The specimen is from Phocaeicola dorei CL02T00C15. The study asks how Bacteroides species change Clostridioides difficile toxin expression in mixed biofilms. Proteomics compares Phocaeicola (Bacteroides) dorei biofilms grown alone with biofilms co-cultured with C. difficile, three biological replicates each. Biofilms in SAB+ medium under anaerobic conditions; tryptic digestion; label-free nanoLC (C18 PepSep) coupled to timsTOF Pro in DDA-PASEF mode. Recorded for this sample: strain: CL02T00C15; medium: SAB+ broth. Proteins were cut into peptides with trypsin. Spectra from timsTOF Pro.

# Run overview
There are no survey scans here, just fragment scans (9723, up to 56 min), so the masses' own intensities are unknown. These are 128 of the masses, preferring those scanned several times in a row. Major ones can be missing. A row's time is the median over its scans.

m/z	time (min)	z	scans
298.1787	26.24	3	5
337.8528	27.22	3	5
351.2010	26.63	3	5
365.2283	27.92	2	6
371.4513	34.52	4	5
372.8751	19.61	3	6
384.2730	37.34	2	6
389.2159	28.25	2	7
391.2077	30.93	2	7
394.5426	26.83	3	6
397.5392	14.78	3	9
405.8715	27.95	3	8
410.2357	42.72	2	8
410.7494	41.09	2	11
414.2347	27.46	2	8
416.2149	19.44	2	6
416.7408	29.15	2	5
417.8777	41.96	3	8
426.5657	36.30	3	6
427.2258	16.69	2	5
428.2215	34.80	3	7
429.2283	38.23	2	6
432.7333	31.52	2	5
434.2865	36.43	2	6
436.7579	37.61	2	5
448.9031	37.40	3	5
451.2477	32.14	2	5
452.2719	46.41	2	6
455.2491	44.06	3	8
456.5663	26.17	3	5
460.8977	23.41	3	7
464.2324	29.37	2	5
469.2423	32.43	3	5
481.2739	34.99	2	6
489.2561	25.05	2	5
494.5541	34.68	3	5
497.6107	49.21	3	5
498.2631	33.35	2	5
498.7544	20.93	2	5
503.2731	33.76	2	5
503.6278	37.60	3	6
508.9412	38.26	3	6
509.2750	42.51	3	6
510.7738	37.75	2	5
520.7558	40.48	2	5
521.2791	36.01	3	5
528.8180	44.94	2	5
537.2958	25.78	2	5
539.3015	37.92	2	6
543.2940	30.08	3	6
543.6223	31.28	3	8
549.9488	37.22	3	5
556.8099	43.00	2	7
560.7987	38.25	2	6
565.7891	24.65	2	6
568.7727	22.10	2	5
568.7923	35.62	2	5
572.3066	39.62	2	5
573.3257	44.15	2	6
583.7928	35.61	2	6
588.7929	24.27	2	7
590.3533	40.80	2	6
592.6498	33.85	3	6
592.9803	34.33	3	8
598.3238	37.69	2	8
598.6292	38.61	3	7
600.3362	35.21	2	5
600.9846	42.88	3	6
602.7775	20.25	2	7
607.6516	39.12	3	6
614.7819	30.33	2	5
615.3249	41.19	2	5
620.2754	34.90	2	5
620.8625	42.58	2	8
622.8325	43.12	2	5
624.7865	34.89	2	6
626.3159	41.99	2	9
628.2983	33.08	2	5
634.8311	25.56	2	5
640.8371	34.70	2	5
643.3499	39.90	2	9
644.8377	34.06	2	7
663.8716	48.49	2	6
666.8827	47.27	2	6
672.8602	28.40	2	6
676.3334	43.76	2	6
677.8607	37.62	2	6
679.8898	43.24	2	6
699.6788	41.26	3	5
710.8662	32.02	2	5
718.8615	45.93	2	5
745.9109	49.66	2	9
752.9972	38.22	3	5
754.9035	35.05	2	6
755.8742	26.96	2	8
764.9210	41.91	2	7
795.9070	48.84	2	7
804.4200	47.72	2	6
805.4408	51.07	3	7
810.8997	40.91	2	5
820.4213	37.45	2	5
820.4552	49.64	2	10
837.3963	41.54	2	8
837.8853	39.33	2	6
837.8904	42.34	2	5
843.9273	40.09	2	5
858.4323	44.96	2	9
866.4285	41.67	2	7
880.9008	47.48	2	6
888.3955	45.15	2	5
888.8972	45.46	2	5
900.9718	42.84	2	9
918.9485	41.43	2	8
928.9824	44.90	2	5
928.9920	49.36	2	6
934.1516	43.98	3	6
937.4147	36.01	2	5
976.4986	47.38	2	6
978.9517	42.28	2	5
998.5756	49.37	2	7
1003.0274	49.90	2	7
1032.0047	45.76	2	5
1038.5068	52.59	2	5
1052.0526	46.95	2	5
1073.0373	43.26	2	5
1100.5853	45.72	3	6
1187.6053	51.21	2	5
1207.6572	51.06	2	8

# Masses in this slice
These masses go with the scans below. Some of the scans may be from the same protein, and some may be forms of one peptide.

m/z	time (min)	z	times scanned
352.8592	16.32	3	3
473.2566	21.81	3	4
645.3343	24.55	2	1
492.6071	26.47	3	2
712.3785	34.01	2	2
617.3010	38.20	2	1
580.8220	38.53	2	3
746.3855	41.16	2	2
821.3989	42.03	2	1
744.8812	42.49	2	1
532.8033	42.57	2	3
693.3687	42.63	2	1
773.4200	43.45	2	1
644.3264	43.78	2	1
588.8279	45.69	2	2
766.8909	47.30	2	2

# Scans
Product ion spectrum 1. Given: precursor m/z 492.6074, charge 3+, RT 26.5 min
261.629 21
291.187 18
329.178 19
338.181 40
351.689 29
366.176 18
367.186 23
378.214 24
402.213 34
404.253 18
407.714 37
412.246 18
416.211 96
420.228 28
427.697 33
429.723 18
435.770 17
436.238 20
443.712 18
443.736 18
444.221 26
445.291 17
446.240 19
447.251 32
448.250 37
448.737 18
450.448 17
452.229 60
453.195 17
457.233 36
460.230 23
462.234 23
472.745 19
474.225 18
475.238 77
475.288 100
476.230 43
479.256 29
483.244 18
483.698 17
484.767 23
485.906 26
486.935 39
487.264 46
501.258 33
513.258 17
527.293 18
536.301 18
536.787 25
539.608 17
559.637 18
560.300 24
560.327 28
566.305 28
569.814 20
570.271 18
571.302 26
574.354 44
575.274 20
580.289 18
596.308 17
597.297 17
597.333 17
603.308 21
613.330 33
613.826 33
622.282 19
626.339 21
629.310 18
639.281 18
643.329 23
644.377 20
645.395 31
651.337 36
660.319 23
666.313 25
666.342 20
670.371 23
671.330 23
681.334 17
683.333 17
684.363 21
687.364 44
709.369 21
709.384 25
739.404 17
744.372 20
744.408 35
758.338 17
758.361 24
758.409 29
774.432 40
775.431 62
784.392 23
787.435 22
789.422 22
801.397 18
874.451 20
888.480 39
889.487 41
ID: HISHINEAVASGIK
Conf.: 0.99
Other contenders: none close
Marked peaks: y4 (404.253); y5 (475.288); y6 (574.354); y7 (645.395); y8 (774.432); y9 (888.480); y11++ (569.814); y12++ (613.330); b3 (338.181); b4 (475.238); b6++ (351.689); b7++ (416.211); b9++ (501.258); b10++ (536.787); b11++ (580.289); y9-NH3++ (436.238); b4-H2O (457.233); b6-H2O (684.363); b11-H2O++ (571.302); precursor-NH3+++ (486.935); y12++ 13C (613.826); y9 13C (889.487)

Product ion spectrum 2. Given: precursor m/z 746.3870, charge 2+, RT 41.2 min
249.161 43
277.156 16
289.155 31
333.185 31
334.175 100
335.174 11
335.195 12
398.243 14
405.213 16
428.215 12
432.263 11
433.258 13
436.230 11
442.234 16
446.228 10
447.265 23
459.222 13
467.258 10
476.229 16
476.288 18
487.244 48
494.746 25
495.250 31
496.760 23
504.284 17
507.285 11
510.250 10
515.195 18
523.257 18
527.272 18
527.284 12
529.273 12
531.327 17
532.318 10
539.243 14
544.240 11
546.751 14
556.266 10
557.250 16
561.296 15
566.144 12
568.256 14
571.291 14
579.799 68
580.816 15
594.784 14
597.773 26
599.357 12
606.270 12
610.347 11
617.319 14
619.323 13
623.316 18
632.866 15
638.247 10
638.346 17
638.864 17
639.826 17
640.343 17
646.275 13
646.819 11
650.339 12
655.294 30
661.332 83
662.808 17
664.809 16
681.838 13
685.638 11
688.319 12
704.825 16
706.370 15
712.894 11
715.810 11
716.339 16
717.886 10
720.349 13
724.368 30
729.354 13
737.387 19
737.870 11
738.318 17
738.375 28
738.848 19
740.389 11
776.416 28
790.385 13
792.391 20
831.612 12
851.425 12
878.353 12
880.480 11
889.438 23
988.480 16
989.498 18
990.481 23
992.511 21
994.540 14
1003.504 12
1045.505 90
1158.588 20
ID: AVYIGPDNMVVTGR
Conf.: 0.99
Other contenders: none close
Marked peaks: y3 (333.185); y4 (432.263); y5 (531.327); y7 (776.416); y8++ (446.228); y9 (988.480); y9++ (494.746); y10 (1045.505); y10++ (523.257); y11 (1158.588); y11++ (579.799); y12++ (661.332); b3 (334.175); b4 (447.265); b5 (504.284); y11-NH3++ (571.291); a5 (476.288); precursor-H2O++ (737.387); precursor-NH3++ (737.870); y9++ 13C (495.250)

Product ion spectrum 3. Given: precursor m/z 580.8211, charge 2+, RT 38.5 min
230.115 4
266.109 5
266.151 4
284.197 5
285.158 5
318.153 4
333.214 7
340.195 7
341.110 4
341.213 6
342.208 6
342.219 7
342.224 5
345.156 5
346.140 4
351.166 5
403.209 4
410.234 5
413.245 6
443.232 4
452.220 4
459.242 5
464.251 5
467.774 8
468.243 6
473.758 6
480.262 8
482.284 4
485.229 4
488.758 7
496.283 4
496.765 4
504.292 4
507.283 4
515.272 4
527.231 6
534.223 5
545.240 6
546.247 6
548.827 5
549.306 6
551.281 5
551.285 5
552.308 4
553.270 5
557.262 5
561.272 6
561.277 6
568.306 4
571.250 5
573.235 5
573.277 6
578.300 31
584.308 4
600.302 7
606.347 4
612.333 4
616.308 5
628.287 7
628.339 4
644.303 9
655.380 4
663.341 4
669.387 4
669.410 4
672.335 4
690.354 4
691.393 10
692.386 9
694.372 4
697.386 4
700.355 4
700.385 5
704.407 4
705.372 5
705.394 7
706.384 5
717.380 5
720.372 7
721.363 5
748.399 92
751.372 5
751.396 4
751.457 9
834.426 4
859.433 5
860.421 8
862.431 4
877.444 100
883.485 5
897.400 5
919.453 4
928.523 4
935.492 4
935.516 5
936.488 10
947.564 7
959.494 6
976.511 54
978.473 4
ID: ALVEGINMVSK
Conf.: 0.99
Other contenders: none close
Marked peaks: y3 (333.214); y4 (464.251); y5 (578.300); y6 (691.393); y7 (748.399); y8 (877.444); y9 (976.511); y9++ (488.758); b3 (284.197); b4 (413.245); b7 (697.386); y5-NH3 (561.272); y8-H2O (859.433); y8-NH3 (860.421); y9-NH3 (959.494); a7 (669.387); internal GIN (285.158); internal NMV (345.156)

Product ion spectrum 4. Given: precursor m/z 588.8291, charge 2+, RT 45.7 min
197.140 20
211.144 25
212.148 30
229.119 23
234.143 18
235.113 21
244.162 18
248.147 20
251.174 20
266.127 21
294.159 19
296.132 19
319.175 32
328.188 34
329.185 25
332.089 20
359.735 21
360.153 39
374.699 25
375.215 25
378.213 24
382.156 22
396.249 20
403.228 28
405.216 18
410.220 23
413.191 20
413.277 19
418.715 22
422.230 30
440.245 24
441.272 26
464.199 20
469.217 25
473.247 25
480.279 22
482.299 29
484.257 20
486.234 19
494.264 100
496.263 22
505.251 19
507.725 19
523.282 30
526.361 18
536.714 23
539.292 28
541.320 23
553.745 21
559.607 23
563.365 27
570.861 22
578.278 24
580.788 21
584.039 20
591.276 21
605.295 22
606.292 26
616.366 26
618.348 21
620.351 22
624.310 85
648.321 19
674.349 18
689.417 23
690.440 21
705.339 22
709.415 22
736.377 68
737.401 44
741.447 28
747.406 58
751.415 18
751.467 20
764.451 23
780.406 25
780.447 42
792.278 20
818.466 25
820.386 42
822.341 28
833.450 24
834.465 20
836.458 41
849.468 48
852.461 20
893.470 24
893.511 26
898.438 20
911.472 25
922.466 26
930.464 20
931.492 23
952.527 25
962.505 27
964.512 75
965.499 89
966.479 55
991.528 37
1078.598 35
ID: VIDLLEPYSK
Conf.: 0.99
Other contenders: none close
Marked peaks: y2 (234.143); y4 (494.264); y6 (736.377); y7 (849.468); y8 (964.512); y9++ (539.292); b3 (328.188); b4 (441.272); b7 (780.447); y5-H2O (605.295); a4 (413.277)

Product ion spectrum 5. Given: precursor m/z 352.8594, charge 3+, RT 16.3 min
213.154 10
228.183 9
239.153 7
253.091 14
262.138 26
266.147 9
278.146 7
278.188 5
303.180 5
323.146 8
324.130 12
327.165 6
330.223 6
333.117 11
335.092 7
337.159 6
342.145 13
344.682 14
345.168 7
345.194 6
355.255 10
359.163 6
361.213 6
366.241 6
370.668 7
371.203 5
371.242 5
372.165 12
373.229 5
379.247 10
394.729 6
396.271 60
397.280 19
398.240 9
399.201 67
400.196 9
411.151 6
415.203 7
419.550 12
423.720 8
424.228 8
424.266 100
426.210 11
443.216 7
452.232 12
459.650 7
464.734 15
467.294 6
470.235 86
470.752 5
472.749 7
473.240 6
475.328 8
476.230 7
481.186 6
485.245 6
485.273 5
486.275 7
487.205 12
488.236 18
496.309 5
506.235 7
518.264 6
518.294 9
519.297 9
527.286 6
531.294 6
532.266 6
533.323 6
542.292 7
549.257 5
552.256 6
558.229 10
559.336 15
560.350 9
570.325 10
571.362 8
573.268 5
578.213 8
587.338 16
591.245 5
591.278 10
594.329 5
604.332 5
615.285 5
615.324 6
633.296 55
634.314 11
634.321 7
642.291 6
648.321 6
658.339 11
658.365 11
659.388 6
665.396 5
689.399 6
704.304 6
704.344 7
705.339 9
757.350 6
ID: RVPAYAHDK
Conf.: 0.98
Other contenders: none close
Marked peaks: y2 (262.138); y3 (399.201); y4 (470.235); y5 (633.296); y6 (704.344); b4 (424.266); b5 (587.338); b6 (658.365); y4-H2O (452.232); y5-H2O (615.285); b2-NH3 (239.153); a2 (228.183); a4 (396.271); a5 (559.336); internal AHD (324.130); internal YAH (372.165)

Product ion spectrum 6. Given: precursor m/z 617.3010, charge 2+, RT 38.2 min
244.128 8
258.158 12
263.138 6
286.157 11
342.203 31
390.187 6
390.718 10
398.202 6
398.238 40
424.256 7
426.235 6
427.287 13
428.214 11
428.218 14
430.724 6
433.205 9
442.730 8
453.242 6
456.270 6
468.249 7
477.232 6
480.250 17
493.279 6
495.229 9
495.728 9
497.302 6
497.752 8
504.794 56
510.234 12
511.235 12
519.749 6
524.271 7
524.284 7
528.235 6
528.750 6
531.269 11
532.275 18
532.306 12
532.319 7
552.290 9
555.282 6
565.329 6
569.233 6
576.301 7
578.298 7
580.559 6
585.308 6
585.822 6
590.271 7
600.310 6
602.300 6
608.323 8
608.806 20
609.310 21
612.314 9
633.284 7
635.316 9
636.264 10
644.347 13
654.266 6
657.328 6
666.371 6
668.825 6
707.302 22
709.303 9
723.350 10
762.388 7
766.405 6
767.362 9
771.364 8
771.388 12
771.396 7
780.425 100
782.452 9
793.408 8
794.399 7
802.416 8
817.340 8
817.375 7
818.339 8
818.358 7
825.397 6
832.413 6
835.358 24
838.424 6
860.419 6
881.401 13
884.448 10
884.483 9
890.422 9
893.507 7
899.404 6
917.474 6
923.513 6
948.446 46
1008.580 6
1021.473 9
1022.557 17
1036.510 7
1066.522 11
ID: VWLQADMEGGK
Conf.: 0.90
Other contenders: none close
Marked peaks: y6 (636.264); y7 (707.302); y8 (835.358); y9 (948.446); b2 (286.157); y3-NH3 (244.128); y8-H2O (817.340); y8-NH3 (818.339); a2 (258.158)

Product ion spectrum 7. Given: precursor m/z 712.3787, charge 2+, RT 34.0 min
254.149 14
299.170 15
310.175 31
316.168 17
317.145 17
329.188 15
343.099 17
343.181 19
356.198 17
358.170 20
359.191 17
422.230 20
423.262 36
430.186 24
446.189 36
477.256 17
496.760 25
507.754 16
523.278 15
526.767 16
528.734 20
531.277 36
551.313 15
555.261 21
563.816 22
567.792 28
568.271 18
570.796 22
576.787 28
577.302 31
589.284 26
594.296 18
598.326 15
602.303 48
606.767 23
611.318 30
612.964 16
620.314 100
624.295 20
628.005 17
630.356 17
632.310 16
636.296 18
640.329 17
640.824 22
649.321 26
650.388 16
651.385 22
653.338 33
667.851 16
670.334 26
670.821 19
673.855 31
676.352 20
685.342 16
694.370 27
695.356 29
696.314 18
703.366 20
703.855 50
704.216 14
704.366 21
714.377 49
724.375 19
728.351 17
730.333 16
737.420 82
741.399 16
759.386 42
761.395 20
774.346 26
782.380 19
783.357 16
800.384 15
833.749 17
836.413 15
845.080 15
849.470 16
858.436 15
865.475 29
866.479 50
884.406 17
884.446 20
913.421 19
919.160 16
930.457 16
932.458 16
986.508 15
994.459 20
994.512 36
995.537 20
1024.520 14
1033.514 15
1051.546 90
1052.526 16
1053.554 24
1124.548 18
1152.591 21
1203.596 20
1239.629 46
ID: AISTGEQSNLLYK
Conf.: 0.99
Other contenders: none close
Marked peaks: y2 (310.175); y3 (423.262); y5 (650.388); y6 (737.420); y7 (865.475); y8 (994.512); y9 (1051.546); y10 (1152.591); y10++ (576.787); y11 (1239.629); y11++ (620.314); y9-H2O (1033.514); y10-H2O++ (567.792); y11-H2O++ (611.318); y12-H2O++ (667.851); b3-H2O (254.149); precursor-H2O++ (703.366); precursor-NH3++ (703.855); internal ISTG (359.191)

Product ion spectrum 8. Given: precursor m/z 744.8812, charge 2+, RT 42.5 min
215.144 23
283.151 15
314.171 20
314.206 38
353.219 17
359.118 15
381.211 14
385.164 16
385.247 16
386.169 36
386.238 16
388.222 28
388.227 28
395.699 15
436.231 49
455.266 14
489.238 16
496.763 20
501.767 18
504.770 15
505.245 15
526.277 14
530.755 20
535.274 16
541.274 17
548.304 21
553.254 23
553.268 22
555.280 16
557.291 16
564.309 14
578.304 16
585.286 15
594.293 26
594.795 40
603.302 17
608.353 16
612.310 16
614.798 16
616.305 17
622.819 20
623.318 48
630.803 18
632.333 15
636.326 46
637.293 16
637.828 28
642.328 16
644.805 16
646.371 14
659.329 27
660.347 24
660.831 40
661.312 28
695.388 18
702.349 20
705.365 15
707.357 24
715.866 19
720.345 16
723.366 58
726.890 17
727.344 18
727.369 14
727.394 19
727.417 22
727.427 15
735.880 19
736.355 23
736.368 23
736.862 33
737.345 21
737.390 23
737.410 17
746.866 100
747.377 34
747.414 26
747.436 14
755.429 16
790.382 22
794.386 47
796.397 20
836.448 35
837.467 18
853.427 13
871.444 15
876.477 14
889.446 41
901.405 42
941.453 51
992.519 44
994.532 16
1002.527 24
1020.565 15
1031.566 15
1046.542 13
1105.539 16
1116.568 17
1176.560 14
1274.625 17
ID: TLVAYFSATGTTEK
Conf.: 0.99
Other contenders: none close
Marked peaks: y5 (535.274); y6 (636.326); y7 (707.357); y8 (794.386); y9 (941.453); y12 (1274.625); y12++ (637.828); b3 (314.206); b4 (385.247); b5 (548.304); b6 (695.388); precursor-H2O++ (735.880); precursor-NH3++ (736.368)

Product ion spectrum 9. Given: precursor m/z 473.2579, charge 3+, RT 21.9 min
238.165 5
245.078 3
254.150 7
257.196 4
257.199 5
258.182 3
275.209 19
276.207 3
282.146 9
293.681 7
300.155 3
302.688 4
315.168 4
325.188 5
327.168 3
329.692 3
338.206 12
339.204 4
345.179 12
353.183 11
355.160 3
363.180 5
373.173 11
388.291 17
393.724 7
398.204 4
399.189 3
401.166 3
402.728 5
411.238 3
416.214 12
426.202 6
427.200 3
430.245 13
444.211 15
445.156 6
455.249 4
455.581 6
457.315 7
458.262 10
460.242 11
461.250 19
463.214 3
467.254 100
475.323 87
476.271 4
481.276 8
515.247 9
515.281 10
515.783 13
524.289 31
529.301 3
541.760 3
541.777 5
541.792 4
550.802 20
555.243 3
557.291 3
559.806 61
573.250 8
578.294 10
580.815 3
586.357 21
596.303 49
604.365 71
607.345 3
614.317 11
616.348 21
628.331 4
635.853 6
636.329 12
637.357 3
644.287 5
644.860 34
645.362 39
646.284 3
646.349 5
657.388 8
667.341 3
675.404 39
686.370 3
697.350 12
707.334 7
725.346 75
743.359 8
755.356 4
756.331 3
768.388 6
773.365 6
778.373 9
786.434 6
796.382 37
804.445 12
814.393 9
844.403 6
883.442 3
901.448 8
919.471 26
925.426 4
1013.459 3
ID: EGLAKDEAESLKK
Conf.: 0.99
Other contenders: none close
Marked peaks: y2 (275.209); y3 (388.291); y4 (475.323); y4++ (238.165); y5 (604.365); y5++ (302.688); y6 (675.404); y6++ (338.206); y7 (804.445); y7++ (402.728); y8 (919.471); y8++ (460.242); y9++ (524.289); y10++ (559.806); y11++ (616.348); y12++ (644.860); y12+++ (430.245); b3 (300.155); b6 (614.317); b7 (743.359); b8 (814.393); b12++ (636.329); y2-H2O (257.196); y2-NH3 (258.182); y4-H2O (457.315); y5-H2O (586.357); y5-H2O++ (293.681); y6-H2O (657.388); y6-NH3++ (329.692); y7-H2O (786.434); y7-H2O++ (393.724); y9-H2O++ (515.281); y10-H2O++ (550.802); y11-H2O++ (607.345); y12-H2O++ (635.853); b3-H2O (282.146); b4-H2O (353.183); b5-H2O (481.276); b6-H2O (596.303); b7-H2O (725.346); b7-H2O++ (363.180); b8-H2O (796.382); b8-NH3++ (399.189); b9-H2O (925.426); b9-H2O++ (463.214); precursor-H2O+++ (467.254); internal DE (245.078); internal AKD (315.168); internal KDE-H2O (355.160); internal KDE (373.173); internal AKDE (444.211); internal DEAE (445.156); internal ESLK (458.262); y12++ 13C (645.362)

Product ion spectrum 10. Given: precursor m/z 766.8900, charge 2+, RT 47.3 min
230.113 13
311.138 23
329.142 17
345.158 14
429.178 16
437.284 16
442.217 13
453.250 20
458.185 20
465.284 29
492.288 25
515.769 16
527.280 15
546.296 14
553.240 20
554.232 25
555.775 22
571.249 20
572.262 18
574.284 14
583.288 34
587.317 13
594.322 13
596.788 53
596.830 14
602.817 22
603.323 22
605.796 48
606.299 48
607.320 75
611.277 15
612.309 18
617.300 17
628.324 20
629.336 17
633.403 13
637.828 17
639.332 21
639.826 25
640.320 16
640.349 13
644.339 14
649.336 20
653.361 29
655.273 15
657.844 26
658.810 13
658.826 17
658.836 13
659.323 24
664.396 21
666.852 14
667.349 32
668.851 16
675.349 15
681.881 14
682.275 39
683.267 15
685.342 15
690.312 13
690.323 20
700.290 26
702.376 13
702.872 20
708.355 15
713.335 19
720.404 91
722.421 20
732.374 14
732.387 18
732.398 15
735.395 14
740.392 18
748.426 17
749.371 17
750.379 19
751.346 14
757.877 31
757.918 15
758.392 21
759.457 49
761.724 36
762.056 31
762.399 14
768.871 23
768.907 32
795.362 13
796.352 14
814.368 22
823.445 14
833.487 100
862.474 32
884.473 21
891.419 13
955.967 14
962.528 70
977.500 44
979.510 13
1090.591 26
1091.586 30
ID: EAQNQELLDFVAR
Conf.: 0.99
Other contenders: none close
Marked peaks: y4 (492.288); y5 (607.320); y6 (720.404); y7 (833.487); y8 (962.528); y9 (1090.591); y10++ (602.817); y11++ (666.852); y12++ (702.376); b3 (329.142); b5 (571.249); b6 (700.290); y11-H2O++ (657.844); b3-H2O (311.138); b5-H2O (553.240); b6-H2O (682.275); b6-NH3 (683.267); b7-H2O (795.362); b7-NH3 (796.352); precursor-H2O++ (757.877); y10++ 13C (603.323); y12++ 13C (702.872); y9 13C (1091.586)

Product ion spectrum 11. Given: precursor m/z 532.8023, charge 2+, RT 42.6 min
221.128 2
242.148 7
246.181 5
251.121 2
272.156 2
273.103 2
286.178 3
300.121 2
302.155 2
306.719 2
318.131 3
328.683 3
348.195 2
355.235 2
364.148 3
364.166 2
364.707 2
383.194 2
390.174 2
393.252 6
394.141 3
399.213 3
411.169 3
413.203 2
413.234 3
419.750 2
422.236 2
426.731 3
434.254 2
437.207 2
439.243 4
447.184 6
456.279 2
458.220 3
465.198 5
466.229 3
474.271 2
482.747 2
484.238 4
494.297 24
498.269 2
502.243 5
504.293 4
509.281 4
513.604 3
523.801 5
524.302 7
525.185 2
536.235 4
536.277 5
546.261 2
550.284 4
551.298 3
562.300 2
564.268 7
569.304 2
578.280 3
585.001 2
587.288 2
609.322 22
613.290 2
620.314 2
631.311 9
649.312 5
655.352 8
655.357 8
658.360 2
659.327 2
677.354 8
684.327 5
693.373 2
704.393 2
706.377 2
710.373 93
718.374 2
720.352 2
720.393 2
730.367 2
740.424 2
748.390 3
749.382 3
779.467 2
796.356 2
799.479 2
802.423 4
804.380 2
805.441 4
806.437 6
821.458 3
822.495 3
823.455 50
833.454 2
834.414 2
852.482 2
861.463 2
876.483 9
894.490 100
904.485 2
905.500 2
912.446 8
ID: no peptide assigned

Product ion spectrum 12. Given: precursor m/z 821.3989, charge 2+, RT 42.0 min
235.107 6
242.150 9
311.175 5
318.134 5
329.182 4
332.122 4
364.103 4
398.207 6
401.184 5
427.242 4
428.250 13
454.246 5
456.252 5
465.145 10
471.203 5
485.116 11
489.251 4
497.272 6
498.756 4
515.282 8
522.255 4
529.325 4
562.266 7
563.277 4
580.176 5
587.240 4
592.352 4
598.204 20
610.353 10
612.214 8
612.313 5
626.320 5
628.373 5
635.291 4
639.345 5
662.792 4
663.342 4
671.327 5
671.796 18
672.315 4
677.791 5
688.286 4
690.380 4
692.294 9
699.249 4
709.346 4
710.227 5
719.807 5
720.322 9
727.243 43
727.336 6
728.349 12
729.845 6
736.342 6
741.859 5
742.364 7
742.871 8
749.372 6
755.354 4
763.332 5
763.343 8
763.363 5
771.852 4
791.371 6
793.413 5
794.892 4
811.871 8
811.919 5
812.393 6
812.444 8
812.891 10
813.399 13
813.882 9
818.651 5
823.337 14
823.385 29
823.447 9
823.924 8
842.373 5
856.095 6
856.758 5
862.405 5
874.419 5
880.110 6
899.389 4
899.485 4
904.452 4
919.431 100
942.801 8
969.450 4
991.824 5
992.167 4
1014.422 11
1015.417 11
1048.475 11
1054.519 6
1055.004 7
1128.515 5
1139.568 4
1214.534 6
ID: none found

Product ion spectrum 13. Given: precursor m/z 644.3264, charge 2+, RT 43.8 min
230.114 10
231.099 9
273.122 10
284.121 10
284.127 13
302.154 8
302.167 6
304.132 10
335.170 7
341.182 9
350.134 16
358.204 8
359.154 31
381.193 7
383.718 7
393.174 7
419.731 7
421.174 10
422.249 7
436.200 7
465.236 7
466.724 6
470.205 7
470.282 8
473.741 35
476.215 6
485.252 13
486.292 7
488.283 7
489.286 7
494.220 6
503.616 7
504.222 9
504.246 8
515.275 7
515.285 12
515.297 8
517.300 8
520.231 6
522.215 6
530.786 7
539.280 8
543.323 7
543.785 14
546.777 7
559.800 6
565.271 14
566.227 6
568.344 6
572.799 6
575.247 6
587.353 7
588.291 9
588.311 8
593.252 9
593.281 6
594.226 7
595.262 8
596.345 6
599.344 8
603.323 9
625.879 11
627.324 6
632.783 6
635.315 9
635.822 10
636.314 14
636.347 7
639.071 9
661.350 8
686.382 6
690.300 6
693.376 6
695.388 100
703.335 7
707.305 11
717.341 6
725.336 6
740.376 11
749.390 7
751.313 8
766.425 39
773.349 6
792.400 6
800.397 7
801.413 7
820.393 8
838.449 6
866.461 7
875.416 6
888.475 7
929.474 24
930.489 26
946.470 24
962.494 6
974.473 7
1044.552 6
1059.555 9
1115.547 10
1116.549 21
ID: TAGEYAPLFYR
Conf.: 0.99
Other contenders: none close
Marked peaks: y3 (485.252); y5 (695.388); y6 (766.425); y6++ (383.718); y7 (929.474); y9 (1115.547); b3 (230.114); b4 (359.154); b5 (522.215); b6 (593.252); b7 (690.300); y6-NH3 (749.390); b6-H2O (575.247); a5 (494.220); precursor-H2O++ (635.315); internal GEY (350.134); precursor-H2O++ 13C (635.822)

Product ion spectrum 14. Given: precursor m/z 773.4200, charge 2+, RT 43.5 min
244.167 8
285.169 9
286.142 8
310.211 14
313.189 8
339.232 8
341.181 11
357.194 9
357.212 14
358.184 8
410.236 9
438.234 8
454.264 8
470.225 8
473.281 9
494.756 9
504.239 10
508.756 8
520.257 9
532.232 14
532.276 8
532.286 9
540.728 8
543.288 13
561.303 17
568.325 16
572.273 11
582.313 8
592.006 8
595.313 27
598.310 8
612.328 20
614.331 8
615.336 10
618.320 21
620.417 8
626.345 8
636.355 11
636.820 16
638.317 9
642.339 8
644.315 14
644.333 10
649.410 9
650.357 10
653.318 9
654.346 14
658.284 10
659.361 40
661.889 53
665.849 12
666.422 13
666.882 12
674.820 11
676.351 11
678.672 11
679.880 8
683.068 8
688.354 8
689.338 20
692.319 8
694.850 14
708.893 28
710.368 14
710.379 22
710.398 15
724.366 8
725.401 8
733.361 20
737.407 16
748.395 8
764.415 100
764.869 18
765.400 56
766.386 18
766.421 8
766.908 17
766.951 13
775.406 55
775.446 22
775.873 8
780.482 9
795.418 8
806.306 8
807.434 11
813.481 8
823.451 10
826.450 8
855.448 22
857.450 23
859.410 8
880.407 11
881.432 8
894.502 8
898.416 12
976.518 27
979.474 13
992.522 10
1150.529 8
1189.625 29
ID: EVKPLVFDLENSR
Conf.: 0.99
Other contenders: none close
Marked peaks: y5 (618.320); y6 (733.361); y7 (880.407); y8 (979.474); y10 (1189.625); y10++ (595.313); y11++ (659.361); y12++ (708.893); b3 (357.212); b4 (454.264); b6 (666.422); b7 (813.481); y3-H2O (358.184); y11-H2O++ (650.357); precursor-H2O++ (764.415); internal PLV (310.211)

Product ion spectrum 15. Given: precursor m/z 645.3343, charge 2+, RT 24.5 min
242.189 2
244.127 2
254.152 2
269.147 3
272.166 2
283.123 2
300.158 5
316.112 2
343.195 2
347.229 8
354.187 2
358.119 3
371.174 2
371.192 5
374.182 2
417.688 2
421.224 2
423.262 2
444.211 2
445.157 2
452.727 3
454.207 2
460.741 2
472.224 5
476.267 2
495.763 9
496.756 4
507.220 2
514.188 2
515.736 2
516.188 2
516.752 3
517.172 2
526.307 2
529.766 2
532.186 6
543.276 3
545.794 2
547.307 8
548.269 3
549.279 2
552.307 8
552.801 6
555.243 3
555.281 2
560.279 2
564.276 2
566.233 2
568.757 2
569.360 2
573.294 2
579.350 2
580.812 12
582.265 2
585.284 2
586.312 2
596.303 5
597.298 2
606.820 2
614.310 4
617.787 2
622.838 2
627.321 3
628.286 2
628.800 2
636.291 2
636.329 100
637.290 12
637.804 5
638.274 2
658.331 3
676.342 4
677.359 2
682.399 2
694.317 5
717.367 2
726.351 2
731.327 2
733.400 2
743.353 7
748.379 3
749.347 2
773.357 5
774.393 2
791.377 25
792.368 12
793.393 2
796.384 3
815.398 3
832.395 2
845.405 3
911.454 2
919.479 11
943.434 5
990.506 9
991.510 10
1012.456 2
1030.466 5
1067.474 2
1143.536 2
Relative to scan 9, the neutral mass is about 128.10 Da lighter. Shared peaks include that scan's b3, b6 and b7. Shifted by that mass: that scan's y4 to 347.229 (y3 here), y5 to 476.267 (y4 here), y6 to 547.307 (y5 here), y7 to 676.342 (y6 here), y8 to 791.377 (y7 here).
ID: EGLAKDEAESLK
Conf.: 0.99
Other contenders: none close
Marked peaks: y3 (347.229); y4 (476.267); y5 (547.307); y6 (676.342); y7 (791.377); y8 (919.479); y9 (990.506); y9++ (495.763); y10++ (552.307); y11++ (580.812); b3 (300.158); b4 (371.192); b6 (614.310); b7 (743.353); b9 (943.434); b9++ (472.224); b10 (1030.466); b10++ (515.736); b11 (1143.536); y6-H2O (658.331); y7-H2O (773.357); b6-H2O (596.303); b6-NH3 (597.298); b8-H2O (796.384); b10-H2O (1012.456); b10-NH3++ (507.220); a4 (343.195); precursor-H2O++ (636.329); internal KD (244.127); internal DEA (316.112); internal AKDE (444.211); internal DEAE (445.157); y9 13C (991.510)

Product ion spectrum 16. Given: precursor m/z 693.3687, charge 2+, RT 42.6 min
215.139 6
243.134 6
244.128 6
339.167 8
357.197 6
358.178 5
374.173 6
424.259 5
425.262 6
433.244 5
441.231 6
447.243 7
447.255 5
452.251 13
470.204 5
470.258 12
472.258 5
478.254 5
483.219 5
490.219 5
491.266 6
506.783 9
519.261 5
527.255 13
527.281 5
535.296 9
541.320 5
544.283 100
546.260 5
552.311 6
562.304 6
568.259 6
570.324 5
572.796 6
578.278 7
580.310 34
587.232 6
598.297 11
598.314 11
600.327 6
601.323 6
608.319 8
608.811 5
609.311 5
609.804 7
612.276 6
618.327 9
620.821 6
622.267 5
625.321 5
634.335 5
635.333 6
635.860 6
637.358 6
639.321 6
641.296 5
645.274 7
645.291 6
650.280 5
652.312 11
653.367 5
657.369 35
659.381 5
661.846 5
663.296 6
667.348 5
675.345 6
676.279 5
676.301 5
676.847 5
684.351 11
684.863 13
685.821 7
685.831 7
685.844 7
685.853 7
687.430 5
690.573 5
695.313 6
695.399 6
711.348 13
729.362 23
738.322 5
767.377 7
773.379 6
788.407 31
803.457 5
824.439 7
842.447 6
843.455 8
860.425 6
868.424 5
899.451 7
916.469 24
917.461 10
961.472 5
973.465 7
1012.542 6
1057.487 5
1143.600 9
ID: EIGGLQMLPGTNR
Conf.: 0.90
Other contenders: none close
Marked peaks: y5 (544.283); y6 (657.369); y7 (788.407); y8 (916.469); y11 (1143.600); b2 (243.134); b5 (470.258); b6 (598.314); b7 (729.362); b8 (842.447); y5-NH3 (527.255); y8-NH3 (899.451); b4-H2O (339.167); b5-H2O (452.251); b6-H2O (580.310); b7-H2O (711.348); b8-H2O (824.439); a2 (215.139); a6 (570.324); precursor-H2O++ (684.351); precursor-NH3++ (684.863)

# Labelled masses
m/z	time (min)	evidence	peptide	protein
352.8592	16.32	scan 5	RVPAYAHDK	Uncharacterized protein (A0A858XPE7)
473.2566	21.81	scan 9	EGLAKDEAESLKK	rplL
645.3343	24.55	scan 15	EGLAKDEAESLK	rplL
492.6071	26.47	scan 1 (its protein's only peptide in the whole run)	HISHINEAVASGIK	RagB/SusD family nutrient uptake outer membrane protein (A0A412ZGR7) (rests on one peptide)
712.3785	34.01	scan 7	AISTGEQSNLLYK	Tricorn protease homolog (A0AAE4LXT0)
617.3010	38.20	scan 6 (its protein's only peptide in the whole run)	VWLQADMEGGK	SufE family protein (A0A1Y4PR55) (rests on one peptide)
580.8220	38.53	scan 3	ALVEGINMVSK	rplX
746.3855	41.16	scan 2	AVYIGPDNMVVTGR	Linear amide C-N hydrolase (A0A858XQA4)
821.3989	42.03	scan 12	not assigned	-
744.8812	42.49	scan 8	TLVAYFSATGTTEK	Flavodoxin (A0A4V2WXH0)
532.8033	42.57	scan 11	not assigned	-
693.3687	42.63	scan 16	EIGGLQMLPGTNR	Linear amide C-N hydrolase (A0A858XQA4)
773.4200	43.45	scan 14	EVKPLVFDLENSR	Tricorn protease homolog (A0AAE4LXT0)
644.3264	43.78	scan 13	TAGEYAPLFYR	Endonuclease/exonuclease/phosphatase family protein (A0A5C6L227)
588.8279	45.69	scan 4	VIDLLEPYSK	atpD
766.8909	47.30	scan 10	EAQNQELLDFVAR	Acyl-CoA dehydrogenase (A0AAX2R929)

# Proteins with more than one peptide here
- Scans 2 and 16: 2 peptides of Linear amide C-N hydrolase (GKD17_15255, A0A858XQA4). These scans cover residues 30-43 and 215-227 of its 352 residues.
- Scans 7 and 14: 2 peptides of Tricorn protease homolog (RVH45_21725, A0AAE4LXT0). These scans cover residues 598-610 and 872-884 of its 1086 residues.
- Scans 9 and 15: 2 peptides of Large ribosomal subunit protein bL12 (rplL, A0A076IUH2). These scans cover residues 100-112 of its 124 residues.